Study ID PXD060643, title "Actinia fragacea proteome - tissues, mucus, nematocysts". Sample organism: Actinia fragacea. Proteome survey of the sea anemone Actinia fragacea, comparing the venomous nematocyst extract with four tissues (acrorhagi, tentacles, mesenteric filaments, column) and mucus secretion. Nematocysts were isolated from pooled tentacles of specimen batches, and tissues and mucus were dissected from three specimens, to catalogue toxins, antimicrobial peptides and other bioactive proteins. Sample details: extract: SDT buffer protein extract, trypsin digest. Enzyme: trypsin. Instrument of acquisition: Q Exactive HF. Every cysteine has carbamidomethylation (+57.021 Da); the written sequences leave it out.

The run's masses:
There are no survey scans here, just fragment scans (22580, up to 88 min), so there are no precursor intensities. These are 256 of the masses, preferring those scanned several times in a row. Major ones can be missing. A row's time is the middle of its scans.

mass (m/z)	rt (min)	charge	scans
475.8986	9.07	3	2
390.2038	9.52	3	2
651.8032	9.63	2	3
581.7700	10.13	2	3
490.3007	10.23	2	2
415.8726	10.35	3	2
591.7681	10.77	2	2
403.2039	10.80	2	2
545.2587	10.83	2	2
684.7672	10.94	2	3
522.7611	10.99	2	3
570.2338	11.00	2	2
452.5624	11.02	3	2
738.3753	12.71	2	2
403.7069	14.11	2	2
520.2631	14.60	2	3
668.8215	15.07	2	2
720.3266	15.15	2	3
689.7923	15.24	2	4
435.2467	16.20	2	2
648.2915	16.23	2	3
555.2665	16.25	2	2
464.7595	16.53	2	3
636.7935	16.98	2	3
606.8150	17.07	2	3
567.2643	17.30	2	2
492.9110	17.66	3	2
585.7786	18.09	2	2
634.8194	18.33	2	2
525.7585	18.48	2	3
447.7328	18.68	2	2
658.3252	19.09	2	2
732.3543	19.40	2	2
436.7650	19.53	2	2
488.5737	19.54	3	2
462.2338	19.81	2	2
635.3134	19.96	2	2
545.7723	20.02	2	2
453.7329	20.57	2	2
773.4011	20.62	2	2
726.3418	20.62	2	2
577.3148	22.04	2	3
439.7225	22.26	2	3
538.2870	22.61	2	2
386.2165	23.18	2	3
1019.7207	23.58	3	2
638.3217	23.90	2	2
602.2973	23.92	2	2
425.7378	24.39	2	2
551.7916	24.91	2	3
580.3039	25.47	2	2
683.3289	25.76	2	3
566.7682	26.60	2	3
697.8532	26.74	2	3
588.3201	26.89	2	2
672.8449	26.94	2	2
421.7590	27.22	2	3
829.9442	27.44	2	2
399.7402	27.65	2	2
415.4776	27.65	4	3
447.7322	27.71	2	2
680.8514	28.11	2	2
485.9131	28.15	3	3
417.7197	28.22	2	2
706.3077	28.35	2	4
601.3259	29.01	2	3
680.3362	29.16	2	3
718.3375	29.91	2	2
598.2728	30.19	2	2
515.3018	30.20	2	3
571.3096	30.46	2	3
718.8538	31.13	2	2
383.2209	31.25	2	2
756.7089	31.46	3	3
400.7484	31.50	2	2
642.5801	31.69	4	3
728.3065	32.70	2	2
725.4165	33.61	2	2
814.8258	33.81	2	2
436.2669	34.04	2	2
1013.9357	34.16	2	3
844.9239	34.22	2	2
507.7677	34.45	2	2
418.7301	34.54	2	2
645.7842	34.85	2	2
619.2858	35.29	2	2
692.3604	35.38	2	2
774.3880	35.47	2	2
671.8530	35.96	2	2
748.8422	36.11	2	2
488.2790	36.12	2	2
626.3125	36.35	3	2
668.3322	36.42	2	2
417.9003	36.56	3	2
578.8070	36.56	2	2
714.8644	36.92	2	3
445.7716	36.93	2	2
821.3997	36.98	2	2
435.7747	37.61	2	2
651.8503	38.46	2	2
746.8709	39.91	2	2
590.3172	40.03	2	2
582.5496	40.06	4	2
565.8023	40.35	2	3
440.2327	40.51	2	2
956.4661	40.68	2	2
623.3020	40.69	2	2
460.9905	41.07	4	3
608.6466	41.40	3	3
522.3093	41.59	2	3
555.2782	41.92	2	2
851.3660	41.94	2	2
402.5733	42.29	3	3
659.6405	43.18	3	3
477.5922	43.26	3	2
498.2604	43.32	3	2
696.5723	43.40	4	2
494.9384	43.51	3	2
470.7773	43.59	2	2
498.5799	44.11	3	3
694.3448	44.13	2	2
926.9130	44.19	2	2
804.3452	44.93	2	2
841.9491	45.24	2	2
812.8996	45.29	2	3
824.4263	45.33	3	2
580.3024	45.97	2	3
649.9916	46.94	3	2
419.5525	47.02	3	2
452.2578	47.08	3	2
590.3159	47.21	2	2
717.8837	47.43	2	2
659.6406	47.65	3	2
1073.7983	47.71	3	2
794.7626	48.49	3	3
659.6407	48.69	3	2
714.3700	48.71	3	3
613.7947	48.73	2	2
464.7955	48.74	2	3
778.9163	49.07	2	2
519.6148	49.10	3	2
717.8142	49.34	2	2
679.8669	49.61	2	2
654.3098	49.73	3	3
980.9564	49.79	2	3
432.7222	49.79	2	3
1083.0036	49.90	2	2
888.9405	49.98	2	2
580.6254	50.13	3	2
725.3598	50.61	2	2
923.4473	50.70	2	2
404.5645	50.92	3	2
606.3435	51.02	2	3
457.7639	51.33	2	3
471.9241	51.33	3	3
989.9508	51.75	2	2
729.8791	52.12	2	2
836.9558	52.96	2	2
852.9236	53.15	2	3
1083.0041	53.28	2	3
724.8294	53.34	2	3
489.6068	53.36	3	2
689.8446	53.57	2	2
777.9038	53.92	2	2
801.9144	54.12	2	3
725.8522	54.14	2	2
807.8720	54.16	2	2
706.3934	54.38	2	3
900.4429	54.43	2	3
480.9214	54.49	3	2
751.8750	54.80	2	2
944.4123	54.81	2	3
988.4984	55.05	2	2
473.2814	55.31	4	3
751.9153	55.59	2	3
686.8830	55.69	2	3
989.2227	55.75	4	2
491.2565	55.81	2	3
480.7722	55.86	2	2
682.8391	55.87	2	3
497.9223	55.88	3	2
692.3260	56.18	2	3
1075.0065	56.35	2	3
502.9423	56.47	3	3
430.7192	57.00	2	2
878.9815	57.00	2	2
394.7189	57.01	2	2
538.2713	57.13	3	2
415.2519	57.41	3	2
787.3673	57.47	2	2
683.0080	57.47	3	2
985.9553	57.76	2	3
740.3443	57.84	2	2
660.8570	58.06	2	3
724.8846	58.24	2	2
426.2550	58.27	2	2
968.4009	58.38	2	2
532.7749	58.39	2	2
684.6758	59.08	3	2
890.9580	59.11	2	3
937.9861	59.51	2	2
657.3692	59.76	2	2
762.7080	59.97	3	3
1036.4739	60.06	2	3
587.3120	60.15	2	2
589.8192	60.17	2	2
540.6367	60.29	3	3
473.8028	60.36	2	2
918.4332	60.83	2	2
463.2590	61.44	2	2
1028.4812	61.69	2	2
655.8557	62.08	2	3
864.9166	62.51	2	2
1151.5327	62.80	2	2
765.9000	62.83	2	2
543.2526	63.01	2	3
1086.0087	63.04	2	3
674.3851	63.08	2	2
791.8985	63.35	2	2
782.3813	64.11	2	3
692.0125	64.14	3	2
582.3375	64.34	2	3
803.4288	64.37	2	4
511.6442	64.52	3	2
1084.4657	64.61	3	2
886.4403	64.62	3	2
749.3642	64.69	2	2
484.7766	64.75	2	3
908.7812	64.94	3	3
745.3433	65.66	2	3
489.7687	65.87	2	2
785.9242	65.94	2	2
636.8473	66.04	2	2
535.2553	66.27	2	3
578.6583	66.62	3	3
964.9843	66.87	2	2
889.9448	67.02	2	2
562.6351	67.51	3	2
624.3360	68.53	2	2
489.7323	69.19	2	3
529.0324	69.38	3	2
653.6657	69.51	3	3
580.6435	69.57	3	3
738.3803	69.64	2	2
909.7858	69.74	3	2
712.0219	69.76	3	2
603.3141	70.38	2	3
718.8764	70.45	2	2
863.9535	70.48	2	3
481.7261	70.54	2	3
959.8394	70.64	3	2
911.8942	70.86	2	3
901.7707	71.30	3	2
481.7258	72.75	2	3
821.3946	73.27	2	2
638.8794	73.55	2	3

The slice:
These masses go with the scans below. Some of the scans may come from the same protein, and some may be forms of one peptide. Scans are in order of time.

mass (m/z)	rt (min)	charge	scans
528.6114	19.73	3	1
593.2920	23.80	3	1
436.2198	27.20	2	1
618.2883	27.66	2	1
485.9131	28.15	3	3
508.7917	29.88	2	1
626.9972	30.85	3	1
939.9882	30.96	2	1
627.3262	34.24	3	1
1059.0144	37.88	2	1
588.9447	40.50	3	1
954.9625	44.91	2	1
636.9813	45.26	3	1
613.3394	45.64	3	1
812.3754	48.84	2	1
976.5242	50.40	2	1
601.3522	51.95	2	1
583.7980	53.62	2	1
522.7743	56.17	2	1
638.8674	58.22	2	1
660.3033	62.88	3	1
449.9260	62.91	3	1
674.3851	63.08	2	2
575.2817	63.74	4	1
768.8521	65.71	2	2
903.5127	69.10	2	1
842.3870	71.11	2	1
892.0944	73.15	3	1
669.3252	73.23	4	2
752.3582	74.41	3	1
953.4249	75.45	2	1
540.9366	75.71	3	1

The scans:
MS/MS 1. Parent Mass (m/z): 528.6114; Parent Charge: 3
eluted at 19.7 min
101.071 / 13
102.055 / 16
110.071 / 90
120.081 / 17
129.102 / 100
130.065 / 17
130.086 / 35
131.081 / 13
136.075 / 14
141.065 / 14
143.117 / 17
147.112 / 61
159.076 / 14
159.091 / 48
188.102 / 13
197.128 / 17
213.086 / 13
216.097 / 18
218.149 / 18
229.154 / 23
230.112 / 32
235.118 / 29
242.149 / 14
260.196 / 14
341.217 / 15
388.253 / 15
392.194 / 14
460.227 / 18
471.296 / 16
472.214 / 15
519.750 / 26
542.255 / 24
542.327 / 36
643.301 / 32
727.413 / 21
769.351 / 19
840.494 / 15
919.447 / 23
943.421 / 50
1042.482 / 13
Annotated peaks: y1 +K = 147.11; y4 +HEE = 542.26; y5 +T = 643.30; y8 +GGW = 943.42; y8 2+ = 472.21; y9 +V = 1042.48; b5 = 542.33; y1-H2O = 129.10; y1-NH3 = 130.09; int. TQ = 230.11; int. QI = 242.15; int. IAVG = 341.22; imm(Q) = 101.07; imm(E) = 102.06; imm(H) = 110.07; imm(W) = 159.09
Assignment: KTQIAVGGWTHEEK [0.90]

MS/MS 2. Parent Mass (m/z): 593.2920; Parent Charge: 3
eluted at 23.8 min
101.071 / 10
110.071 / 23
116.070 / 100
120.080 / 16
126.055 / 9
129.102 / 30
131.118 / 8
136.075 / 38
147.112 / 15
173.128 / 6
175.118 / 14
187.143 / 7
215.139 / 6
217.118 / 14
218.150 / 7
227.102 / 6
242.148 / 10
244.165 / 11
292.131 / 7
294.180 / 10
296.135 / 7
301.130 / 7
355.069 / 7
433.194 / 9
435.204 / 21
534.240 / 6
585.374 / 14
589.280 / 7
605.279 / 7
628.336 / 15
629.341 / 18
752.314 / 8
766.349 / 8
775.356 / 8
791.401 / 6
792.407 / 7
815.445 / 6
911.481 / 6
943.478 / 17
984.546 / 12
Annotated peaks: y1 +P = 116.07; b3 +TGH = 296.14; b4 +H = 433.19; b5 +T = 534.24; b6 +A = 605.28; b7 +M(ox) = 752.31; b15 2+ = 775.36; b15-H2O 2+ = 766.35; imm(H) = 110.07
Assignment: TGHHTAM(ox)GPEGDKLTLP [0.85]; else another sequence or form [0.15]

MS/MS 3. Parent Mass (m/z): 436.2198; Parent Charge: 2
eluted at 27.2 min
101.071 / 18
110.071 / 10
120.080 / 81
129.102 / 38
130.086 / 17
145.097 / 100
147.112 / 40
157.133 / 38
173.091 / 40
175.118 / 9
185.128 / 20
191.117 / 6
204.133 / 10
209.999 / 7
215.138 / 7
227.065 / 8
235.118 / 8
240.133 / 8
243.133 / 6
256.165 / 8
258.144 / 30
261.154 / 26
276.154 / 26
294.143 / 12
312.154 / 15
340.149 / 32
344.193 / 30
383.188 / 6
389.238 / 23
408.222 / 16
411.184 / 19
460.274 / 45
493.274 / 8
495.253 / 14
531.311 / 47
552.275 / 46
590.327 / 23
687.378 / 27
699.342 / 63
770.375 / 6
Annotated peaks: y1 +K = 147.11; y2 +G = 204.13; y3 +G = 261.15; y4 +F = 408.22; y5 +S = 495.25; y6 +G = 552.28; y7 +F = 699.34; y8 +A = 770.38; b2 +TA = 173.09; y1-H2O = 129.10; y1-NH3 = 130.09; a2 = 145.10; imm(F) = 120.08
Assignment: TAFGSFGGK [0.99]

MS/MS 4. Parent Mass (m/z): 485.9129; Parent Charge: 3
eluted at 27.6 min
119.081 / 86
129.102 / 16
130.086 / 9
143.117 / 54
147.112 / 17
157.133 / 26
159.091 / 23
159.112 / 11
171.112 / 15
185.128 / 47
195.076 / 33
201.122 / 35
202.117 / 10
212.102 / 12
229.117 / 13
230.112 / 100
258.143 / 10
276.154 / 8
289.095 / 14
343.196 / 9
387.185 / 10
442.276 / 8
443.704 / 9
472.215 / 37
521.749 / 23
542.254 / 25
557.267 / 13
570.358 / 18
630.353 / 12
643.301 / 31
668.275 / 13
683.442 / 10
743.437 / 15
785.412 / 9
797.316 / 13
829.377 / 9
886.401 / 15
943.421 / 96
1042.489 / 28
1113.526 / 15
Relative to scan 1, this peptide measures about 128.10 Da lighter. Shared peaks include that scan's y1, y4, y5, y8, y8 2+ and y9.
Annotated peaks: y1 +K = 147.11; y2 +E = 276.15; y4 +HE = 542.25; y5 +T = 643.30; y6 +W = 829.38; y7 +G = 886.40; y7 2+ = 443.70; y8 +G = 943.42; y8 2+ = 472.22; y9 +V = 1042.49; y9 2+ = 521.75; y10 +A = 1113.53; y10 2+ = 557.27; b2 +TQ = 230.11; b3 +I = 343.20; y1-H2O = 129.10; y1-NH3 = 130.09; y2-H2O = 258.14; y3-H2O = 387.19; b2-H2O = 212.10; a2 = 202.12; int. AV-CO = 143.12; int. IA-CO = 157.13; int. AV = 171.11; int. IA = 185.13; imm(W) = 159.09
Assignment: TQIAVGGWTHEEK [0.99]

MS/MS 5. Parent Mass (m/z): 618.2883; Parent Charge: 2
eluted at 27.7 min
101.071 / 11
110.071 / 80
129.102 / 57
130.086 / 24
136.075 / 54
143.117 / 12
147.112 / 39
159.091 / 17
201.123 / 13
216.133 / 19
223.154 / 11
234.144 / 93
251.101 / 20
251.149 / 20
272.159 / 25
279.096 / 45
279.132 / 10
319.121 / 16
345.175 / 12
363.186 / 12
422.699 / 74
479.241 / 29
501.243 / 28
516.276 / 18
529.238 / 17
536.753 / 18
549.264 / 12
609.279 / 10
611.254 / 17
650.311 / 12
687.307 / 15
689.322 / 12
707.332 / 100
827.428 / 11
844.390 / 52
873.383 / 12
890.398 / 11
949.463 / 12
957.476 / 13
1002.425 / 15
Annotated peaks: y1 +K = 147.11; y2 +S = 234.14; y3 +E = 363.19; y4 +W = 549.26; y5 +T = 650.31; y6 +G = 707.33; y7 +H = 844.39; y7 2+ = 422.70; y8 +L = 957.48; y8 2+ = 479.24; y9 2+ +D = 536.75; b2 +YD = 279.10; b4 +LH = 529.24; b6 +GT = 687.31; b7 +W = 873.38; b8 +E = 1002.43; y1-H2O = 129.10; y1-NH3 = 130.09; y2-H2O = 216.13; y3-H2O = 345.18; y6-H2O = 689.32; a2 = 251.10; a4 = 501.24; parent-H2O 2+ = 609.28; int. LH-CO = 223.15; int. LH = 251.15; imm(H) = 110.07; imm(Y) = 136.08; imm(W) = 159.09
Assignment: YDLHGTWESK [0.99]

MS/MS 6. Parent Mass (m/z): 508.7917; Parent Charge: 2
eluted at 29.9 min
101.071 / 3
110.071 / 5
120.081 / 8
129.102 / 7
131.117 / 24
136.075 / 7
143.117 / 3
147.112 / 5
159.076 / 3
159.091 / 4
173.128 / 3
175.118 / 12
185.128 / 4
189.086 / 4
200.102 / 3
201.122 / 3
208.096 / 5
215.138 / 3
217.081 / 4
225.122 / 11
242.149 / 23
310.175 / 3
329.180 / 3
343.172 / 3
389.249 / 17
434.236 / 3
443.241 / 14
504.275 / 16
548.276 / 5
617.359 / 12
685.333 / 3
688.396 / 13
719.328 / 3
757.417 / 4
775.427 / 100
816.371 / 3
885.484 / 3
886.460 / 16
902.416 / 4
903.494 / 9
Annotated peaks: y1 +R = 175.12; y3 +TL = 389.25; y4 +D = 504.28; y5 +I = 617.36; y6 +A = 688.40; y7 +S = 775.43; b2 +IQ = 242.15; b3 +S = 329.18; y7-H2O = 757.42; y8-NH3 = 886.46; y8-H2O 2+ = 443.24; b2-NH3 = 225.12; int. SA = 159.08; int. AI = 185.13; int. DT-CO = 189.09; int. TL = 215.14; int. DT = 217.08; imm(Q) = 101.07
Assignment: IQSAIDTLR [0.99]

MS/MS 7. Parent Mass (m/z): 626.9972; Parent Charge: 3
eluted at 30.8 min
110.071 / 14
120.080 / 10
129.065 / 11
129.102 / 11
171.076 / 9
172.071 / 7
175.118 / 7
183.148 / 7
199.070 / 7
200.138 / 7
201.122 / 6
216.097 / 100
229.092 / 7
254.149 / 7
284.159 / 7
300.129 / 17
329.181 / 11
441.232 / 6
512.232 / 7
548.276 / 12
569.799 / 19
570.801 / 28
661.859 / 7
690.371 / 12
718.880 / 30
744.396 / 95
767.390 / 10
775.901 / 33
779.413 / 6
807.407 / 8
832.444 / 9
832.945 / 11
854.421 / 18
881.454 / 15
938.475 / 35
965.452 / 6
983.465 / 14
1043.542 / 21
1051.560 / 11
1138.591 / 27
Annotated peaks: y1 +R = 175.12; y6 = 548.28; y8 +PV = 744.40; y9 +H = 881.45; y9 2+ = 441.23; y10 +G = 938.48; y11 +L = 1051.56; y12 +S = 1138.59; y12 2+ = 569.80; y14 2+ +AI = 661.86; y15 2+ +G = 690.37; y16 2+ +G = 718.88; y17 2+ +N = 775.90; y18 2+ +I = 832.44; b2 +TN = 216.10; b3 +I = 329.18; y17-NH3 2+ = 767.39; b2-NH3 = 199.07; int. GA = 129.07; int. NG = 172.07; int. IS = 201.12; int. NGG = 229.09; int. PVG = 254.15; int. NGGA = 300.13; imm(H) = 110.07; y18 2+ isotope = 832.95
Assignment: TNINGGAISLGHPVGTSGAR [0.99]

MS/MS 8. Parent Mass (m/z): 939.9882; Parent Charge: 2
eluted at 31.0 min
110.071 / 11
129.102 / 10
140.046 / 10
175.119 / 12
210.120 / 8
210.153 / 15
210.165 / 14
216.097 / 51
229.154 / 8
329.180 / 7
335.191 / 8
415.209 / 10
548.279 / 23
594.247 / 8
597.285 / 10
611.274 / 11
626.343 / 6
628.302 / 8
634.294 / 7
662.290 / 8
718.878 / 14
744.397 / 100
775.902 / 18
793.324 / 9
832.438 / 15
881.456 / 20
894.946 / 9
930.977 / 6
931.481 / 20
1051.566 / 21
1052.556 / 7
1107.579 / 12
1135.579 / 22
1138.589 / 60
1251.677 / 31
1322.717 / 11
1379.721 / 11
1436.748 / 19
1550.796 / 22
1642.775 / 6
The same neutral mass as scan 7, in a different charge state and at about the same time. The peaks in common include scan 7's y6, y8, y9, y11, y12, y16 2+, y17 2+ and y18 2+.
Annotated peaks: y1 +R = 175.12; y6 = 548.28; y8 +PV = 744.40; y9 +H = 881.46; y11 +LG = 1051.57; y12 +S = 1138.59; y13 +I = 1251.68; y13 2+ = 626.34; y14 +A = 1322.72; y15 +G = 1379.72; y16 +G = 1436.75; y16 2+ = 718.88; y17 +N = 1550.80; y17 2+ = 775.90; y18 2+ +I = 832.44; b2 +TN = 216.10; b3 +I = 329.18; b7 = 628.30; b12 = 1135.58; b7-NH3 = 611.27; a12 = 1107.58; parent-H2O 2+ = 930.98; parent-NH3 2+ = 931.48; imm(H) = 110.07
Assignment: TNINGGAISLGHPVGTSGAR [0.99]

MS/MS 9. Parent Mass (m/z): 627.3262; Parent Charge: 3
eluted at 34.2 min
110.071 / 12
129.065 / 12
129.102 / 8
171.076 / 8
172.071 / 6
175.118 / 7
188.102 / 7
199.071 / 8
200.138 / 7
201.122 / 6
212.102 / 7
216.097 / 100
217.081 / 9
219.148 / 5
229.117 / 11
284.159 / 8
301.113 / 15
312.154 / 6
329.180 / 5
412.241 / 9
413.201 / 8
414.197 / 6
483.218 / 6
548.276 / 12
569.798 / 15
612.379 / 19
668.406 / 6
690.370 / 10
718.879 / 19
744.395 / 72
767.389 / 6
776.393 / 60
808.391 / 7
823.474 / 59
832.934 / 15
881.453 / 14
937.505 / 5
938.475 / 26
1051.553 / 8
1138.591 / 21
Compared with scan 7, the neutral mass is about 0.99 Da heavier. Recurring here: scan 7's y8, y9, y10, y11, y12, y12 2+, y15 2+ and y16 2+. Shifted by that mass, divided by the ion's charge: scan 7's y17 2+ to 776.39, y18 2+ to 832.93.
Annotated peaks: y1 +R = 175.12; y6 = 548.28; y8 +PV = 744.40; y9 +H = 881.45; y10 +G = 938.48; y11 +L = 1051.55; y12 +S = 1138.59; y12 2+ = 569.80; y15 2+ +GAI = 690.37; y16 2+ +G = 718.88; y17 2+ +N(deam) = 776.39; y18 2+ +I = 832.93; b2 +TN = 216.10; b3 +I = 329.18; y17-H2O 2+ = 767.39; b2-NH3 = 199.07; b3-NH3 = 312.15; b5-H2O = 483.22; a2 = 188.10; int. GA = 129.07; int. IS = 201.12; int. IN(deam) = 229.12; int. N(deam)GGA = 301.11; imm(H) = 110.07
Assignment: TNIN(deam)GGAISLGHPVGTSGAR [0.99]

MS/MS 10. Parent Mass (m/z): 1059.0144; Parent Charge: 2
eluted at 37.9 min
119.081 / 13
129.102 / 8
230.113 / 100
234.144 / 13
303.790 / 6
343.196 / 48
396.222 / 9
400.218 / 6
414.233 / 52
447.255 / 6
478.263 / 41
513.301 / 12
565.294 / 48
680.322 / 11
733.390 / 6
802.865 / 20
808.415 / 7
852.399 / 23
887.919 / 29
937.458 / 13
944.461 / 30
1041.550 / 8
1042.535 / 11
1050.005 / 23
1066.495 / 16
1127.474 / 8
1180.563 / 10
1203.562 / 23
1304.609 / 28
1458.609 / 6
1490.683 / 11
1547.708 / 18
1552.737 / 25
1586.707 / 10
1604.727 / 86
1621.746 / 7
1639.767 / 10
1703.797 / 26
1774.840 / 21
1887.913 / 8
Against scan 4, this peptide measures about 661.30 Da heavier. Recurring here: that scan's b2 and b3. Shifted by that mass: that scan's y1 to 808.42 (y7 here), y2 to 937.46 (y8 here), y4 to 1203.56 (y10 here), y5 to 1304.61 (y11 here), y6 to 1490.68 (y12 here).
Annotated peaks: y2 +SK = 234.14; y4 +PF = 478.26; y5 +S = 565.29; y6 +D = 680.32; y7 +K = 808.42; y8 +E = 937.46; y9 +E = 1066.50; y10 +H = 1203.56; y11 +T = 1304.61; y12 +W = 1490.68; y13 +G = 1547.71; y14 +G = 1604.73; y14 2+ = 802.87; y15 +V = 1703.80; y15 2+ = 852.40; y16 +A = 1774.84; y16 2+ = 887.92; y17 +I = 1887.91; y17 2+ = 944.46; b2 +TQ = 230.11; b3 +I = 343.20; b4 +A = 414.23; b5 +V = 513.30; b11 = 1180.56; b14 +EKD = 1552.74; b15 +S = 1639.77; y1-H2O = 129.10; y14-H2O = 1586.71; b4-H2O = 396.22; b15-H2O = 1621.75; parent-H2O 2+ = 1050.01
Assignment: TQIAVGGWTHEEKDSPFSK [0.99]

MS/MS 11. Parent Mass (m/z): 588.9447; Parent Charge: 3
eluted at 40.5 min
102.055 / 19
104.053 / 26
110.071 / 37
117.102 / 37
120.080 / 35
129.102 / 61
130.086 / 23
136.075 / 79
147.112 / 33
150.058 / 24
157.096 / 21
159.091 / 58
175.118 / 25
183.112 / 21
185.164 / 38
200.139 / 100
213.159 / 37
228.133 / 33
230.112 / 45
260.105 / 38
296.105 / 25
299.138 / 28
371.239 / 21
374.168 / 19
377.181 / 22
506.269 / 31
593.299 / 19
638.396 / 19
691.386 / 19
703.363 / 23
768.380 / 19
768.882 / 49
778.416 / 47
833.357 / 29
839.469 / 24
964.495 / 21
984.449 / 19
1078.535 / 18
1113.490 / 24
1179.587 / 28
Annotated peaks: y1 +K = 147.11; y5 = 691.39; y6 +S = 778.42; y7 +W = 964.50; y8 +N = 1078.54; y9 +T = 1179.59; b2 +VC = 260.11; y1-H2O = 129.10; y1-NH3 = 130.09; imm(Y) = 136.08; imm(W) = 159.09
Assignment: VCYYTNWSQYRPK [0.99]

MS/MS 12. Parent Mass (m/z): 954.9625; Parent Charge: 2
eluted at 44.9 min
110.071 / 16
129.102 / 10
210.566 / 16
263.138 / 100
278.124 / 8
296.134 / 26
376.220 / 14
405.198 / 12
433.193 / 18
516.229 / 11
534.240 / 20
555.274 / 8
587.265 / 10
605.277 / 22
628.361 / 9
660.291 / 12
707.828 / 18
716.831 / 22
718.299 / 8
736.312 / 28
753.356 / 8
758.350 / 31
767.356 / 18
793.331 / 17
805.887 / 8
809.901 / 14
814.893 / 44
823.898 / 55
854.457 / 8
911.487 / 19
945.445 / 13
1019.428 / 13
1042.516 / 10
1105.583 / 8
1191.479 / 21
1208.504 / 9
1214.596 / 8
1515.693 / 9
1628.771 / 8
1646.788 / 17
Relative to scan 2, this peptide measures about 131.06 Da heavier. The peaks in common include that scan's b3, b4, b5 and b6.
Annotated peaks: y2 +PF = 263.14; y3 +L = 376.22; b3 +TGH = 296.13; b4 +H = 433.19; b5 +T = 534.24; b6 +A = 605.28; b7 +M = 736.31; b8 +G = 793.33; b10 +PE = 1019.43; b12 +GD = 1191.48; b13 2+ +K = 660.29; b14 2+ +L = 716.83; b15 2+ +T = 767.36; b16 +L = 1646.79; b16 2+ = 823.90; b3-H2O = 278.12; b5-H2O = 516.23; b6-H2O = 587.27; b14-H2O 2+ = 707.83; b15-H2O = 1515.69; b15-H2O 2+ = 758.35; b16-H2O = 1628.77; b16-H2O 2+ = 814.89; a4 = 405.20; imm(H) = 110.07
Assignment: TGHHTAMGPEGDKLTLPF [0.99]

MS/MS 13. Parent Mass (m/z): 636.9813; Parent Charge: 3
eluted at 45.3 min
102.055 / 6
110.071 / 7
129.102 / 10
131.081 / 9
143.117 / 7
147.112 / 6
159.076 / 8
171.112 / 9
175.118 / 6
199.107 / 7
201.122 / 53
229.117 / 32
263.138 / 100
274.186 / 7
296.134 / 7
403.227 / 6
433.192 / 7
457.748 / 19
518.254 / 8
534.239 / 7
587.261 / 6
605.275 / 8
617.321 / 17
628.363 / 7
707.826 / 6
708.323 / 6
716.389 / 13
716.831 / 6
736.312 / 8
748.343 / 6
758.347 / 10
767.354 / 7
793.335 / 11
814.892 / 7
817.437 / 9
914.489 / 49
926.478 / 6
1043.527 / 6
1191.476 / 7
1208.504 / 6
Same neutral mass as scan 12, at another charge and at about the same time. Shared peaks include that scan's b5, b6, b7, b8, b12, b14 2+, b15 2+ and y2.
Annotated peaks: y2 +PF = 263.14; b2 +TG = 159.08; b3 +H = 296.13; b4 +H = 433.19; b5 +T = 534.24; b6 +A = 605.28; b7 +M = 736.31; b8 +G = 793.34; b12 = 1191.48; b14 2+ +KL = 716.83; b15 2+ +T = 767.35; b6-H2O = 587.26; b14-H2O 2+ = 707.83; b14-NH3 2+ = 708.32; b15-H2O 2+ = 758.35; b16-H2O 2+ = 814.89; a2 = 131.08; imm(E) = 102.06; imm(H) = 110.07
Assignment: TGHHTAMGPEGDKLTLPF [0.99]

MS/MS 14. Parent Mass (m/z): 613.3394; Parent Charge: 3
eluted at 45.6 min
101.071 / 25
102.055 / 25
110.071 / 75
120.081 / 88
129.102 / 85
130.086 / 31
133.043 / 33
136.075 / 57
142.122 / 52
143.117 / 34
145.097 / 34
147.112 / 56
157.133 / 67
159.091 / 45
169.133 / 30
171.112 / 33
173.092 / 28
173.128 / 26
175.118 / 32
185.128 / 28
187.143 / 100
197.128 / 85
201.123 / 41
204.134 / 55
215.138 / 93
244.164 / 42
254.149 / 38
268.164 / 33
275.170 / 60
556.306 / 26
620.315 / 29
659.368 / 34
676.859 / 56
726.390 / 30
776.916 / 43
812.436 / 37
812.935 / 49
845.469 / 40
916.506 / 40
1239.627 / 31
Annotated peaks: y1 +K = 147.11; y2 +G = 204.13; y3 +A = 275.17; y7 = 659.37; y9 +SV = 845.47; y10 +A = 916.51; y13 +GEH = 1239.63; y13 2+ = 620.32; y14 2+ +L = 676.86; y15 2+ +V = 726.39; y16 2+ +T = 776.92; y17 2+ +A = 812.44; b2 +LT = 215.14; y1-H2O = 129.10; y1-NH3 = 130.09; b2-H2O = 197.13; b3-H2O = 268.16; a2 = 187.14; int. LG-CO = 143.12; int. TA-CO = 145.10; int. AL-CO = 157.13; int. LG = 171.11; int. TA = 173.09; int. TV-CO = 173.13; int. AL = 185.13; int. TV = 201.12; imm(E) = 102.06; imm(H) = 110.07; y17 2+ isotope = 812.94
Assignment: LTATVLGEHASVAALEAGK [0.99]

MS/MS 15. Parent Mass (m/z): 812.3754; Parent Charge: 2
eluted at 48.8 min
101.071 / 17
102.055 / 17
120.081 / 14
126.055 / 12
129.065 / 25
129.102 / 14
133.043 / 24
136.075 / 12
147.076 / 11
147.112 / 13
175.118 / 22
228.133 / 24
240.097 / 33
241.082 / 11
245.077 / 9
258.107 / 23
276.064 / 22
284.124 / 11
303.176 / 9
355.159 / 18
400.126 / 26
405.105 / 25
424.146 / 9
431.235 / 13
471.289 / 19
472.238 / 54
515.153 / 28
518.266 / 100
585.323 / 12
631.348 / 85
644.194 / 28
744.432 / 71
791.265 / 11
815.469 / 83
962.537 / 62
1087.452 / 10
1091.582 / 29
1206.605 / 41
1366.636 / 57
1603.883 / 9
Annotated peaks: y1 +R = 175.12; y2 +Q = 303.18; y3 +Q = 431.24; y4 +S = 518.27; y5 +L = 631.35; y6 +L = 744.43; y7 +A = 815.47; y8 +F = 962.54; y9 +E = 1091.58; y10 +D = 1206.61; y11 +C = 1366.64; b2 +EQ = 258.11; b2-H2O = 240.10; b2-NH3 = 241.08; b3-H2O = 400.13; b4-H2O = 515.15; b5-H2O = 644.19; b6-H2O = 791.27; a1 = 102.06; int. DE = 245.08; int. CD = 276.06; int. CDE = 405.11; imm(Q) = 101.07; imm(F) = 120.08; imm(C(cam)) = 133.04
Assignment: EQCDEFALLSQQR [0.99]

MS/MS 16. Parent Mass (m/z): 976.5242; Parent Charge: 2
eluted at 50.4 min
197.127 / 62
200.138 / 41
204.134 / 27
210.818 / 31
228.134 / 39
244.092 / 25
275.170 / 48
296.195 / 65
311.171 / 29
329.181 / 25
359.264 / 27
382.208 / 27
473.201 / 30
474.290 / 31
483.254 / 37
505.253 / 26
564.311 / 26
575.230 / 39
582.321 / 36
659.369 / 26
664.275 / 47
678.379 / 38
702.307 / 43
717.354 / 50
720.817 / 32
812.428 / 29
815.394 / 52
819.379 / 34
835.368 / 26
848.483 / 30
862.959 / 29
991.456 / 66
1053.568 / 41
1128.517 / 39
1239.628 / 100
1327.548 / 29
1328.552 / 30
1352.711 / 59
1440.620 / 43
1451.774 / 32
Relative to scan 14, the neutral mass is about 114.04 Da heavier. Shared peaks include that scan's y2, y3, y7, y13 and y17 2+. Shifted by that mass: that scan's b2 to 329.18 (b3 here).
Annotated peaks: y2 +GK = 204.13; y3 +A = 275.17; y7 = 659.37; y11 = 1053.57; y13 +GE = 1239.63; y14 +L = 1352.71; y15 +V = 1451.77; y17 2+ +AT = 812.43; y18 2+ +T = 862.96; b2 +NL = 228.13; b3 +T = 329.18; b3-H2O = 311.17; b4-H2O = 382.21; b5-H2O = 483.25; b6-H2O = 582.32; a2 = 200.14
Assignment: NLTATVLGEHASVAALEAGK [0.90]

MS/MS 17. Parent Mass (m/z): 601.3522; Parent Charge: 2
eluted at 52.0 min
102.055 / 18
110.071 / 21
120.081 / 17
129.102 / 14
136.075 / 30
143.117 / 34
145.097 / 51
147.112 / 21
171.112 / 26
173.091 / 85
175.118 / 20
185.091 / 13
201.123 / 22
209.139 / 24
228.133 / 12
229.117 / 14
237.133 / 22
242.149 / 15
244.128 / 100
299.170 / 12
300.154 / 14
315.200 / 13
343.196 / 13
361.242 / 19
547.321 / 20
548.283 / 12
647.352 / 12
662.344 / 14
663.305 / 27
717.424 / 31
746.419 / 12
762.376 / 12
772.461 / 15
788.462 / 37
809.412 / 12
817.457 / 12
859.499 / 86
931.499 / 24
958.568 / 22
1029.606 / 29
Annotated peaks: y1 +K = 147.11; y3 +TI = 361.24; y4 +W = 547.32; y6 +GL = 717.42; y7 +A = 788.46; y8 +A = 859.50; y9 +V = 958.57; y10 +A = 1029.61; b2 +TA = 173.09; b3 +A = 244.13; b4 +V = 343.20; y1-H2O = 129.10; a2 = 145.10; a4 = 315.20; int. AV-CO = 143.12; int. AV = 171.11; int. AAV = 242.15; int. VAAG = 299.17
Assignment: TAAVAAGLWTIK [0.99]

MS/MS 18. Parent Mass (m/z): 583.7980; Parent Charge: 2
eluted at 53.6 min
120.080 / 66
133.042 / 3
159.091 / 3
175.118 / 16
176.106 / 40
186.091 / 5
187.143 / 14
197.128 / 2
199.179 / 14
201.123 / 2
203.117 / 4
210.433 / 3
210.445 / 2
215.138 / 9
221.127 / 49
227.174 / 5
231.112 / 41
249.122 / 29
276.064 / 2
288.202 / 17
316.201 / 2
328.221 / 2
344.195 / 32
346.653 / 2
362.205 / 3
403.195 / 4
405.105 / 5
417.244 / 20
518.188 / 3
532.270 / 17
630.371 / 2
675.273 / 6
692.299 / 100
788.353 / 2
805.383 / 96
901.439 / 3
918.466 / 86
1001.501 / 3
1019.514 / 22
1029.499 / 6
Annotated peaks: y1 +R = 175.12; y2 +L = 288.20; y3 +E = 417.24; y4 +D = 532.27; y5 +C = 692.30; y5 2+ = 346.65; y6 +L = 805.38; y6 2+ = 403.20; y7 +L = 918.47; y8 +T = 1019.51; b2 +FT = 249.12; b3 +L = 362.21; y5-NH3 = 675.27; y6-NH3 = 788.35; y7-NH3 = 901.44; y8-H2O = 1001.50; b2-H2O = 231.11; b3-H2O = 344.20; a2 = 221.13; int. TL-CO = 187.14; int. TL-H2O = 197.13; int. LL-CO = 199.18; int. TL = 215.14; int. LL = 227.17; int. CD = 276.06; int. TLL = 328.22; int. CDE = 405.11; int. LCDE = 518.19; imm(F) = 120.08; imm(C(cam)) = 133.04
Assignment: FTLLCDELR [0.99]

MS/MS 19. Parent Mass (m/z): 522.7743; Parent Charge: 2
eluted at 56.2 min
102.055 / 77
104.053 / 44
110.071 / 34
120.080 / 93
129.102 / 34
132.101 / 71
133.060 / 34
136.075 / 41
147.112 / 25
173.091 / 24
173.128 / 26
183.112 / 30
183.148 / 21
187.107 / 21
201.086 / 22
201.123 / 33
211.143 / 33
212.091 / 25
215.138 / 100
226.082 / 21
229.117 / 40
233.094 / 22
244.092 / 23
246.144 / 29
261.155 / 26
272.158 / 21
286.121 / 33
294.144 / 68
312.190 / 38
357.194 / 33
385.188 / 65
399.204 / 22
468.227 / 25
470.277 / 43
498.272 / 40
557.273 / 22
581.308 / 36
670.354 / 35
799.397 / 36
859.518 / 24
Annotated peaks: y1 +L = 132.10; y2 +N = 246.14; b2 +LP = 211.14; b4 +MG = 399.20; b5 +V = 498.27; b7 +TA = 670.35; b8 +E = 799.40; y2-NH3 = 229.12; b6-H2O = 581.31; a2 = 183.15; a5 = 470.28; int. VTA = 272.16; int. PMG = 286.12; int. PMGV = 385.19; int. PMGVTA = 557.27; imm(E) = 102.06; imm(M) = 104.05
Assignment: LPMGVTAENL [0.99]

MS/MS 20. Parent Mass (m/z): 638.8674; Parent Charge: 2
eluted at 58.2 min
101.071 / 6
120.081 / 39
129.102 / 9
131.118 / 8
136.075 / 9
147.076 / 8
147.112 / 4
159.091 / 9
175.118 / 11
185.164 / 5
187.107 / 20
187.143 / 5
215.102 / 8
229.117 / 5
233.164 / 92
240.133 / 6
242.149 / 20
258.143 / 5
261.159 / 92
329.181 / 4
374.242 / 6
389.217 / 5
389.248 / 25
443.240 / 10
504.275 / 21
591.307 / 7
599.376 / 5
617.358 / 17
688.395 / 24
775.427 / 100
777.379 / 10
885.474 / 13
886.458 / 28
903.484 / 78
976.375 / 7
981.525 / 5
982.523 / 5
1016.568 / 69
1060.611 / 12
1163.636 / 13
Compared with scan 6, this peptide measures about 260.15 Da heavier. Shared peaks include scan 6's y1, y3, y4, y5, y6 and y7.
Annotated peaks: y1 +R = 175.12; y3 +TL = 389.25; y4 +D = 504.28; y5 +I = 617.36; y6 +A = 688.40; y7 +S = 775.43; y8 +Q = 903.48; y9 +I = 1016.57; y10 +F = 1163.64; b2 +IF = 261.16; b3 +I = 374.24; y8-H2O = 885.47; y8-NH3 = 886.46; y8-H2O 2+ = 443.24; a2 = 233.16; int. ID = 229.12; int. IQ = 242.15; int. IQS = 329.18; int. FIQ = 389.22; imm(Q) = 101.07; imm(F) = 120.08
Assignment: IFIQSAIDTLR [0.99]

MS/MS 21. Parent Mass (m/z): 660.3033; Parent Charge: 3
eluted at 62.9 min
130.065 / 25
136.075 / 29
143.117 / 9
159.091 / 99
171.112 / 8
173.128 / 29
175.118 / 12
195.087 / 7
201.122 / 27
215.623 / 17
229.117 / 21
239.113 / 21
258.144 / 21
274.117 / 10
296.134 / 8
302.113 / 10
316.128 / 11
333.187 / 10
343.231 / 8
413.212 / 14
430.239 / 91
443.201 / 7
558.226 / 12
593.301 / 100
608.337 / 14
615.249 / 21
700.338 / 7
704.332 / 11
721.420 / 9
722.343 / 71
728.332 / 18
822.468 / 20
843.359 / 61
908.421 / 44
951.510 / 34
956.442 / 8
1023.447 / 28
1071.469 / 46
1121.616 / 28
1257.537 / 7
Annotated peaks: y1 +R = 175.12; y3 +GT = 333.19; y4 +P = 430.24; y4 2+ = 215.62; y5 +Y = 593.30; y6 +E = 722.34; y7 +W = 908.42; y8 +D = 1023.45; b2 +TH = 239.11; b3 +G = 296.13; b4 +F = 443.20; b5 +D = 558.23; b6 +G = 615.25; b7 +L = 728.33; b8 +D = 843.36; b9 +L = 956.44; b10 +D = 1071.47; b11 +W = 1257.54; y4-NH3 = 413.21; y6-H2O = 704.33; a7 = 700.34; int. GL-CO = 143.12; int. GL = 171.11; int. HG = 195.09; int. LD-CO = 201.12; int. LD = 229.12; int. DW-CO = 274.12; int. DW = 302.11; int. WE = 316.13; imm(Y) = 136.08; imm(W) = 159.09
Assignment: THGFDGLDLDWEYPGTR [0.99]

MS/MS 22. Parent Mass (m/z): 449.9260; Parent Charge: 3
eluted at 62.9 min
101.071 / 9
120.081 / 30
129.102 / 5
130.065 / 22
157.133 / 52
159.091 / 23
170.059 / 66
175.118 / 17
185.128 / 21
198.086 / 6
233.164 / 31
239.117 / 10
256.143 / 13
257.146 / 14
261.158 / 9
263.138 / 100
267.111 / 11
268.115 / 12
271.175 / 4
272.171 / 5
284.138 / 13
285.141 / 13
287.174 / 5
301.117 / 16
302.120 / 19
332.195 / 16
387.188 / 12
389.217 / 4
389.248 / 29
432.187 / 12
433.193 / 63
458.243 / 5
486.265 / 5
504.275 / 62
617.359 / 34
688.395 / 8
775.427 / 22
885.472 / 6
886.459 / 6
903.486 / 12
Compared with scan 20, the neutral mass is about 71.04 Da heavier. The peaks in common include that scan's y1, y3, y4, y5, y6, y7 and y8. Moved by the same mass: scan 20's b2 to 332.20 (b3 here).
Annotated peaks: y1 +R = 175.12; y3 +TL = 389.25; y4 +D = 504.28; y5 +I = 617.36; y6 +A = 688.40; y7 +S = 775.43; y8 +Q = 903.49; b2 +AI = 185.13; b3 +F = 332.20; y2-NH3 = 271.18; y4-H2O = 486.27; y8-H2O = 885.47; y8-NH3 = 886.46; a2 = 157.13; int. SAID = 387.19; int. FIQ = 389.22; imm(Q) = 101.07; imm(F) = 120.08
Assignment: AIFIQSAIDTLR [0.99]

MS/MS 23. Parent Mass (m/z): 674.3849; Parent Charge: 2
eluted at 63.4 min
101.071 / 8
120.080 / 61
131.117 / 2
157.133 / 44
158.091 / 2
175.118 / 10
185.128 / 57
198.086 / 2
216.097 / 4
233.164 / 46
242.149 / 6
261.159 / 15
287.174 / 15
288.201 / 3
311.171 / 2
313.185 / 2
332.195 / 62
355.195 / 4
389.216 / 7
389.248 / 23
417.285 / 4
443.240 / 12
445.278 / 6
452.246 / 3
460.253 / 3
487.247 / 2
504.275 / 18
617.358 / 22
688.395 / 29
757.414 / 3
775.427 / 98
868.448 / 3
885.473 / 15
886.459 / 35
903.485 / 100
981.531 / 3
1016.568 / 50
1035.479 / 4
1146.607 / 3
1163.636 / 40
Same neutral mass as scan 22, in a different charge state and at about the same time. Recurring here: that scan's b3, y1, y3, y4, y5, y6, y7 and y8.
Annotated peaks: y1 +R = 175.12; y2 +L = 288.20; y3 +T = 389.25; y4 +D = 504.28; y5 +I = 617.36; y6 +A = 688.40; y7 +S = 775.43; y8 +Q = 903.49; y8 2+ = 452.25; y9 +I = 1016.57; y10 +F = 1163.64; b2 +AI = 185.13; b3 +F = 332.20; b4 +I = 445.28; y1-NH3 = 158.09; y4-NH3 = 487.25; y7-H2O = 757.41; y8-H2O = 885.47; y8-NH3 = 886.46; y8-H2O 2+ = 443.24; y10-NH3 = 1146.61; a2 = 157.13; a4 = 417.29; int. QS-H2O = 198.09; int. QS = 216.10; int. IF-CO = 233.16; int. IQ = 242.15; int. IF = 261.16; int. FIQ = 389.22; imm(Q) = 101.07; imm(F) = 120.08
Assignment: AIFIQSAIDTLR [0.99]

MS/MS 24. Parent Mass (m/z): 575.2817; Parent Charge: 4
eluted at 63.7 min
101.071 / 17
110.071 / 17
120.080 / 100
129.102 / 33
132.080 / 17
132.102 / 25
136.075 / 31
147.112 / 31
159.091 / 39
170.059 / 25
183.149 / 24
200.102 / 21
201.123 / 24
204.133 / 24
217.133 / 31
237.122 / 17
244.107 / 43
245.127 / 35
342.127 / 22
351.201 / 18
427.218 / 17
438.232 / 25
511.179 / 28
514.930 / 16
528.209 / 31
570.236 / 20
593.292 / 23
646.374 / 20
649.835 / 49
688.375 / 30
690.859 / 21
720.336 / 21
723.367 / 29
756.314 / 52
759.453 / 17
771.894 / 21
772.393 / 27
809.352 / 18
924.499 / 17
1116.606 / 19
Annotated peaks: y1 +K = 147.11; y2 +G = 204.13; y3 +F = 351.20; y4 +S = 438.23; y6 +IH = 688.38; y8 +HV = 924.50; y10 2+ +CT = 593.29; y11 2+ +L = 649.84; y12 2+ +F = 723.37; y13 2+ +P = 771.89; y13 3+ = 514.93; b4 = 528.21; b6 +ID = 756.31; y1-H2O = 129.10; int. PF-CO = 217.13; int. PF = 245.13; int. PED = 342.13; int. PEDID = 570.24; imm(H) = 110.07; imm(F) = 120.08; imm(W) = 159.09; y13 2+ isotope = 772.39
Assignment: WPEDIDPFLCTHVIHSFGK [0.99]

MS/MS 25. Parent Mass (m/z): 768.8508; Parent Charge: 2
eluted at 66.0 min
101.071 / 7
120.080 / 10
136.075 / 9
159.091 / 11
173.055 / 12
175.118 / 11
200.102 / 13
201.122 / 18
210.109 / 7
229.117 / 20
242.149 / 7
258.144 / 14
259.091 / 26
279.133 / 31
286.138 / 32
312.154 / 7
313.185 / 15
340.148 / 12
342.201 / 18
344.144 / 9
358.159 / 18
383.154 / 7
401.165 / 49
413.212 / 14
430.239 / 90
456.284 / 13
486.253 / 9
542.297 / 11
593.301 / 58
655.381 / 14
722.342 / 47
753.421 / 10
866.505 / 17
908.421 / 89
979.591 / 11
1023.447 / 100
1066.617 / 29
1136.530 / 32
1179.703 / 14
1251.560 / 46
Compared with scan 21, the neutral mass is about 442.20 Da lighter. Shared peaks include that scan's y1, y4, y5, y6, y7 and y8. Shifted by that mass: scan 21's b7 to 286.14 (b3 here), b8 to 401.17 (b4 here).
Annotated peaks: y1 +R = 175.12; y4 +PGT = 430.24; y5 +Y = 593.30; y6 +E = 722.34; y7 +W = 908.42; y8 +D = 1023.45; y9 +L = 1136.53; y10 +D = 1251.56; b2 +DG = 173.06; b3 +L = 286.14; b4 +D = 401.17; y4-NH3 = 413.21; b4-H2O = 383.15; a3 = 258.14; int. LD-CO = 201.12; int. LD = 229.12; int. LDL = 342.20; int. DLD = 344.14; imm(Y) = 136.08; imm(W) = 159.09
Assignment: DGLDLDWEYPGTR [0.99]

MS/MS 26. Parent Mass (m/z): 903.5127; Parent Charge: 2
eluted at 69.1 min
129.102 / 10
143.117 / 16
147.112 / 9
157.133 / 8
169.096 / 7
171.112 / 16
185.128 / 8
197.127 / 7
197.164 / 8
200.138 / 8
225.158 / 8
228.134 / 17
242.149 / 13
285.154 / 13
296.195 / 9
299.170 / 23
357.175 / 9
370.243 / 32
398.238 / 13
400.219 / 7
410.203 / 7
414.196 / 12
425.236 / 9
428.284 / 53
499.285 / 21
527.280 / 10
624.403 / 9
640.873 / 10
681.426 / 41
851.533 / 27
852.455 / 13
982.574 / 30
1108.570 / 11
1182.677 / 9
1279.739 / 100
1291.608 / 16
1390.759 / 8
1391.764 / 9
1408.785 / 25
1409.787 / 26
Annotated peaks: y1 +K = 147.11; y4 +PAI = 428.28; y6 +PV = 624.40; y7 +G = 681.43; y9 +GI = 851.53; y10 +M = 982.57; y12 +SI = 1182.68; y13 +P = 1279.74; y14 +E = 1408.79; b2 +GI = 171.11; b3 +A = 242.15; b4 +G = 299.17; b5 +V = 398.24; b6 +E = 527.28; y1-H2O = 129.10; y14-H2O = 1390.76; y14-NH3 = 1391.76; a2 = 143.12; a5 = 370.24; a6 = 499.29; int. IA-CO = 157.13; int. PA = 169.10; int. IA = 185.13; int. PV = 197.13; int. AGV = 228.13; int. AGVE = 357.18; y14 isotope = 1409.79
Assignment: GIAGVEPSIMGIGPVPAIK [0.99]

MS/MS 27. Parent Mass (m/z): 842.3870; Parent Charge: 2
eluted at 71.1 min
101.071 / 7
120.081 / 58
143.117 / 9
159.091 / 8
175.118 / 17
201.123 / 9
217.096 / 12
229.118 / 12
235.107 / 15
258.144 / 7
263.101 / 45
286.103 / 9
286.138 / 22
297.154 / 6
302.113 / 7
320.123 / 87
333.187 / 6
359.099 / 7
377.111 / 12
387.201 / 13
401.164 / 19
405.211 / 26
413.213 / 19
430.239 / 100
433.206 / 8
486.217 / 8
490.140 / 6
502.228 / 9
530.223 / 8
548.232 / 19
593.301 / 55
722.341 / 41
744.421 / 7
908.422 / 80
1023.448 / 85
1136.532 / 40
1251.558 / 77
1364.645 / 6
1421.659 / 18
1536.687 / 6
Against scan 25, the neutral mass is about 147.07 Da heavier. The peaks in common include scan 25's y1, y4, y5, y6, y7, y8, y9 and y10. Shifted by that mass: scan 25's b2 to 320.12 (b3 here), b3 to 433.21 (b4 here), b4 to 548.23 (b5 here).
Annotated peaks: y1 +R = 175.12; y3 +GT = 333.19; y4 +P = 430.24; y5 +Y = 593.30; y6 +E = 722.34; y7 +W = 908.42; y8 +D = 1023.45; y9 +L = 1136.53; y10 +D = 1251.56; y11 +L = 1364.65; y12 +G = 1421.66; y13 +D = 1536.69; b2 +FD = 263.10; b3 +G = 320.12; b4 +L = 433.21; b5 +D = 548.23; y4-NH3 = 413.21; b3-H2O = 302.11; b5-H2O = 530.22; a2 = 235.11; a4 = 405.21; int. LD-CO = 201.12; int. LD = 229.12; int. DGL = 286.14; int. DGLD = 401.16; imm(F) = 120.08; imm(W) = 159.09
Assignment: FDGLDLDWEYPGTR [0.99]

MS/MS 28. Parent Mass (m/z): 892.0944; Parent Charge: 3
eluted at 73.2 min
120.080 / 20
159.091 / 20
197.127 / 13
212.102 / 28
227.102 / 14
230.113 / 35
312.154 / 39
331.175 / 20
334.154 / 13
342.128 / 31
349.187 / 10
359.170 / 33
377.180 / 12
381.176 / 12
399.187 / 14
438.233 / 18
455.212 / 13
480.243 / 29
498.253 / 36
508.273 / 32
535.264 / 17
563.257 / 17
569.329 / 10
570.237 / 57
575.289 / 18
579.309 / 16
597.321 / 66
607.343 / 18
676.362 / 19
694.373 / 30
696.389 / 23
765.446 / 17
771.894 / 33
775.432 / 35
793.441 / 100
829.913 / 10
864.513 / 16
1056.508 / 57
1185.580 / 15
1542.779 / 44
Annotated peaks: y4 = 438.23; y5 +H = 575.29; y10 = 1185.58; y13 +PFL = 1542.78; y13 2+ = 771.89; y18 2+ = 1056.51; b3 +GAT = 230.11; b4 +F = 377.18; b5 +W = 563.26; b3-H2O = 212.10; b4-H2O = 359.17; a4 = 349.19; a5 = 535.26; int. PED = 342.13; int. PEDI = 455.21; int. PEDID = 570.24; imm(F) = 120.08; imm(W) = 159.09
Assignment: GATFWPEDIDPFLCTHVIHSFGK [0.90]

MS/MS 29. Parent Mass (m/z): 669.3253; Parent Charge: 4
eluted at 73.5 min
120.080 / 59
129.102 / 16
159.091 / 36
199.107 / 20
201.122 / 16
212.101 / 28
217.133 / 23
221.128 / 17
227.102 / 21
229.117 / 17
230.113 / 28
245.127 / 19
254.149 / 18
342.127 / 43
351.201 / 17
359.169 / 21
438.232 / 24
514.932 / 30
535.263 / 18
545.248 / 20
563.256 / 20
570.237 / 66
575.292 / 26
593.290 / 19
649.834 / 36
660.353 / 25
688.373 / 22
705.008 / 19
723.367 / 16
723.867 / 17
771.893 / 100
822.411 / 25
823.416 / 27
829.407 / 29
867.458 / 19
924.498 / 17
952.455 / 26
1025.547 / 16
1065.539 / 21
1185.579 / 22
The same neutral mass as scan 28, at another charge and at about the same time. The peaks in common include scan 28's b3, b5, y4, y5, y10 and y13 2+.
Annotated peaks: y3 +FGK = 351.20; y4 +S = 438.23; y5 +H = 575.29; y6 +I = 688.37; y8 +HV = 924.50; y9 +T = 1025.55; y10 +C = 1185.58; y10 2+ = 593.29; y11 2+ +L = 649.83; y12 2+ +F = 723.37; y13 2+ +P = 771.89; y13 3+ = 514.93; y14 2+ +D = 829.41; b3 +GAT = 230.11; b5 +FW = 563.26; y1-H2O = 129.10; b3-H2O = 212.10; b4-H2O = 359.17; b5-H2O = 545.25; a5 = 535.26; int. PE-CO = 199.11; int. DI-CO = 201.12; int. PF-CO = 217.13; int. PE = 227.10; int. DI = 229.12; int. PF = 245.13; int. PED = 342.13; int. PEDID = 570.24; imm(F) = 120.08; imm(W) = 159.09; y12 2+ isotope = 723.87
Assignment: GATFWPEDIDPFLCTHVIHSFGK [0.99]

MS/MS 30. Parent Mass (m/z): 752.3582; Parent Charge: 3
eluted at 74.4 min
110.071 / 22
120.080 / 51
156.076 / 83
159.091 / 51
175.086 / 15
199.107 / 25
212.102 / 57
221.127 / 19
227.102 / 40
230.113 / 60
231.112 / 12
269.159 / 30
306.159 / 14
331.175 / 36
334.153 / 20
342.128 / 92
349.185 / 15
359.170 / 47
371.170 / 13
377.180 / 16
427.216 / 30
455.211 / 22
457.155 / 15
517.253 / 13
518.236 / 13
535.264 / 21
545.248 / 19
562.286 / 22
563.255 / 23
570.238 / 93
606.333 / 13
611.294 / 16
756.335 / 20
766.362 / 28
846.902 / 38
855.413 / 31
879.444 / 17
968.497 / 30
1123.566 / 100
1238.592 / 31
Compared with scan 28, this peptide measures about 419.21 Da lighter. Shared peaks include scan 28's b3, b4 and b5. Shifted by that mass, divided by the ion's charge: scan 28's y5 to 156.08 (y1 here), y10 to 766.36 (y6 here), y13 to 1123.57 (y9 here), y13 2+ to 562.29 (y9 2+ here), y18 2+ to 846.90 (y14 2+ here).
Annotated peaks: y1 +H = 156.08; y2 +I = 269.16; y5 +THV = 606.33; y6 +C = 766.36; y7 +L = 879.44; y9 +PF = 1123.57; y9 2+ = 562.29; y10 +D = 1238.59; y14 2+ = 846.90; b3 +GAT = 230.11; b4 +F = 377.18; b5 +W = 563.26; b3-H2O = 212.10; b4-H2O = 359.17; b5-H2O = 545.25; a4 = 349.19; a5 = 535.26; int. PE-CO = 199.11; int. PE = 227.10; int. FW-CO = 306.16; int. FW = 334.15; int. PED = 342.13; int. PEDI = 455.21; int. PEDID = 570.24; imm(H) = 110.07; imm(F) = 120.08; imm(W) = 159.09
Assignment: GATFWPEDIDPFLCTHVIH [0.99]

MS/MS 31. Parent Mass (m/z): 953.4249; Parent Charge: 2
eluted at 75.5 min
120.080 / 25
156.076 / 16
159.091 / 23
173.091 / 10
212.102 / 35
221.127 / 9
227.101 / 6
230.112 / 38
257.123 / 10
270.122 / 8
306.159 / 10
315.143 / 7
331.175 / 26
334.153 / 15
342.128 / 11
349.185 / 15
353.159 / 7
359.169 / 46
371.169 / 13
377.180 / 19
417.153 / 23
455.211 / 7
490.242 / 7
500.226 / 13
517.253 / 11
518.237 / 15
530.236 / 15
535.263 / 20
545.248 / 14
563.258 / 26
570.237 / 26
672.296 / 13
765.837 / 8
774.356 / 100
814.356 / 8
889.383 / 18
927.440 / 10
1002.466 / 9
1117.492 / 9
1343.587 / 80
Compared with scan 30, the neutral mass is about 349.22 Da lighter. Shared peaks include scan 30's b3, b4, b5 and y1. Moved by the same mass, divided by the ion's charge: that scan's y6 to 417.15 (y3 here), y7 to 530.24 (y4 here), y9 to 774.36 (y6 here), y10 to 889.38 (y7 here), y14 2+ to 672.30 (y11 2+ here).
Annotated peaks: y1 +H = 156.08; y2 +T = 257.12; y3 +C = 417.15; y4 +L = 530.24; y6 +PF = 774.36; y7 +D = 889.38; y8 +I = 1002.47; y9 +D = 1117.49; y11 +PE = 1343.59; y11 2+ = 672.30; b3 +GAT = 230.11; b4 +F = 377.18; b5 +W = 563.26; b3-H2O = 212.10; b4-H2O = 359.17; b5-H2O = 545.25; a4 = 349.19; a5 = 535.26; int. AT = 173.09; int. PE = 227.10; int. FW-CO = 306.16; int. FW = 334.15; int. PED = 342.13; int. PEDI = 455.21; int. PFLC = 518.24; int. PEDID = 570.24; imm(F) = 120.08; imm(W) = 159.09
Assignment: GATFWPEDIDPFLCTH [0.99]

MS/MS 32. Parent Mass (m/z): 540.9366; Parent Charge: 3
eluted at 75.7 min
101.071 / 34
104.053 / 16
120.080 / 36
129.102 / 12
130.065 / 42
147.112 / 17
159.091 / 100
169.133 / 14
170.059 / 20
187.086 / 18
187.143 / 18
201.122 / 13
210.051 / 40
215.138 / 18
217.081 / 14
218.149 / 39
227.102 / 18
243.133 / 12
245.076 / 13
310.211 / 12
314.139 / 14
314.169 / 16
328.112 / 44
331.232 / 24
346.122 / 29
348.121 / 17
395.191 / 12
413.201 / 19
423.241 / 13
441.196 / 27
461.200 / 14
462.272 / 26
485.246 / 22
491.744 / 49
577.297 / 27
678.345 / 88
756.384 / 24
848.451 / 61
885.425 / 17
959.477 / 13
Annotated peaks: y1 +K = 147.11; y2 +A = 218.15; y3 +L = 331.23; y4 +M = 462.27; y5 +D = 577.30; y6 +T = 678.35; y8 +GL = 848.45; b2 +ED = 245.08; b3 +T = 346.12; y1-H2O = 129.10; y2-NH3 = 201.12; y9-NH3 = 959.48; b3-H2O = 328.11; b4-H2O = 441.20; a2 = 217.08; int. TL-CO = 187.14; int. TL = 215.14; int. TDM = 348.12; int. LTDM = 461.20; int. LWQG = 485.25; imm(Q) = 101.07; imm(M) = 104.05; imm(W) = 159.09
Assignment: EDTLWQGLTDMLAK [0.99]

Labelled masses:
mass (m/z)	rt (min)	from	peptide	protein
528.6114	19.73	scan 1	KTQIAVGGWTHEEK	Acidic mammalian chitinase-like (A0A6P8IZG9)
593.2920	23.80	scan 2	TGHHTAM(ox)GPEGDKLTLP	Acidic mammalian chitinase-like (A0A6P8IZG9)
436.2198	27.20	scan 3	TAFGSFGGK	3-ketoacyl-CoA thiolase, mitochondrial-like (A0A6P8J7X2)
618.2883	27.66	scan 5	YDLHGTWESK	Acidic mammalian chitinase-like (A0A6P8IZG9)
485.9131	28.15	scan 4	TQIAVGGWTHEEK	Acidic mammalian chitinase-like (A0A6P8IZG9)
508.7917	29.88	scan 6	IQSAIDTLR	Acidic mammalian chitinase-like (A0A6P8IZG9)
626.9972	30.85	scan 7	TNINGGAISLGHPVGTSGAR	3-ketoacyl-CoA thiolase, mitochondrial-like (A0A6P8J7X2)
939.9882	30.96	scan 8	TNINGGAISLGHPVGTSGAR	3-ketoacyl-CoA thiolase, mitochondrial-like (A0A6P8J7X2)
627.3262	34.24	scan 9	TNIN(deam)GGAISLGHPVGTSGAR	3-ketoacyl-CoA thiolase, mitochondrial-like (A0A6P8J7X2)
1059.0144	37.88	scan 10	TQIAVGGWTHEEKDSPFSK	Acidic mammalian chitinase-like (A0A6P8IZG9)
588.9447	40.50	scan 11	VCYYTNWSQYRPK	Acidic mammalian chitinase-like (A0A6P8IZG9)
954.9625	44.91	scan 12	TGHHTAMGPEGDKLTLPF	Acidic mammalian chitinase-like (A0A6P8IZG9)
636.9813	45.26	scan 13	TGHHTAMGPEGDKLTLPF	Acidic mammalian chitinase-like (A0A6P8IZG9)
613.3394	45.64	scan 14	LTATVLGEHASVAALEAGK	3-ketoacyl-CoA thiolase, mitochondrial-like (A0A6P8J7X2)
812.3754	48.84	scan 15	EQCDEFALLSQQR	3-ketoacyl-CoA thiolase, mitochondrial-like (A0A6P8J7X2)
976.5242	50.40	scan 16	NLTATVLGEHASVAALEAGK	3-ketoacyl-CoA thiolase, mitochondrial-like (A0A6P8J7X2)
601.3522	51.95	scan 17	TAAVAAGLWTIK	Acidic mammalian chitinase-like (A0A6P8IZG9)
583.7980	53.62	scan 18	FTLLCDELR	Acidic mammalian chitinase-like (A0A6P8IZG9)
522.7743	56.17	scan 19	LPMGVTAENL	3-ketoacyl-CoA thiolase, mitochondrial-like (A0A6P8J7X2)
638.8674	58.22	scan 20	IFIQSAIDTLR	Acidic mammalian chitinase-like (A0A6P8IZG9)
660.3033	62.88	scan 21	THGFDGLDLDWEYPGTR	Acidic mammalian chitinase-like (A0A6P8IZG9)
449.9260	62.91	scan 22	AIFIQSAIDTLR	Acidic mammalian chitinase-like (A0A6P8IZG9)
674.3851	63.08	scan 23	AIFIQSAIDTLR	Acidic mammalian chitinase-like (A0A6P8IZG9)
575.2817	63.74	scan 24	WPEDIDPFLCTHVIHSFGK	Acidic mammalian chitinase-like (A0A6P8IZG9)
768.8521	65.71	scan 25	DGLDLDWEYPGTR	Acidic mammalian chitinase-like (A0A6P8IZG9)
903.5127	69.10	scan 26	GIAGVEPSIMGIGPVPAIK	3-ketoacyl-CoA thiolase, mitochondrial-like (A0A6P8J7X2)
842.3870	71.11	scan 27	FDGLDLDWEYPGTR	Acidic mammalian chitinase-like (A0A6P8IZG9)
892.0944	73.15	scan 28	GATFWPEDIDPFLCTHVIHSFGK	Acidic mammalian chitinase-like (A0A6P8IZG9)
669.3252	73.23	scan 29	GATFWPEDIDPFLCTHVIHSFGK	Acidic mammalian chitinase-like (A0A6P8IZG9)
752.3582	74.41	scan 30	GATFWPEDIDPFLCTHVIH	Acidic mammalian chitinase-like (A0A6P8IZG9)
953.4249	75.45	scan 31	GATFWPEDIDPFLCTH	Acidic mammalian chitinase-like (A0A6P8IZG9)
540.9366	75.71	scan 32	EDTLWQGLTDMLAK	3-ketoacyl-CoA thiolase, mitochondrial-like (A0A6P8J7X2)

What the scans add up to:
- Scans 1, 2, 4, 5, 6, 10, 11, 12, 13, 17, 18, 20, 21, 22, 23, 24, 25, 27, 28, 29, 30 and 31: 19 peptides of Acidic mammalian chitinase-like (LOC116305530, A0A6P8IZG9, Actinia tenebrosa). These scans cover residues 23-58, 91-110, 119-147, 158-166, 184-195 and 215-242 of its 757 residues.
- Scans 3, 7, 8, 9, 14, 15, 16, 19, 26 and 32: 8 peptides of 3-ketoacyl-CoA thiolase, mitochondrial-like (LOC116307168, A0A6P8J7X2, Actinia tenebrosa). These scans cover residues 15-23, 26-45, 145-168, 177-189, 283-301 and 341-360 of its 397 residues.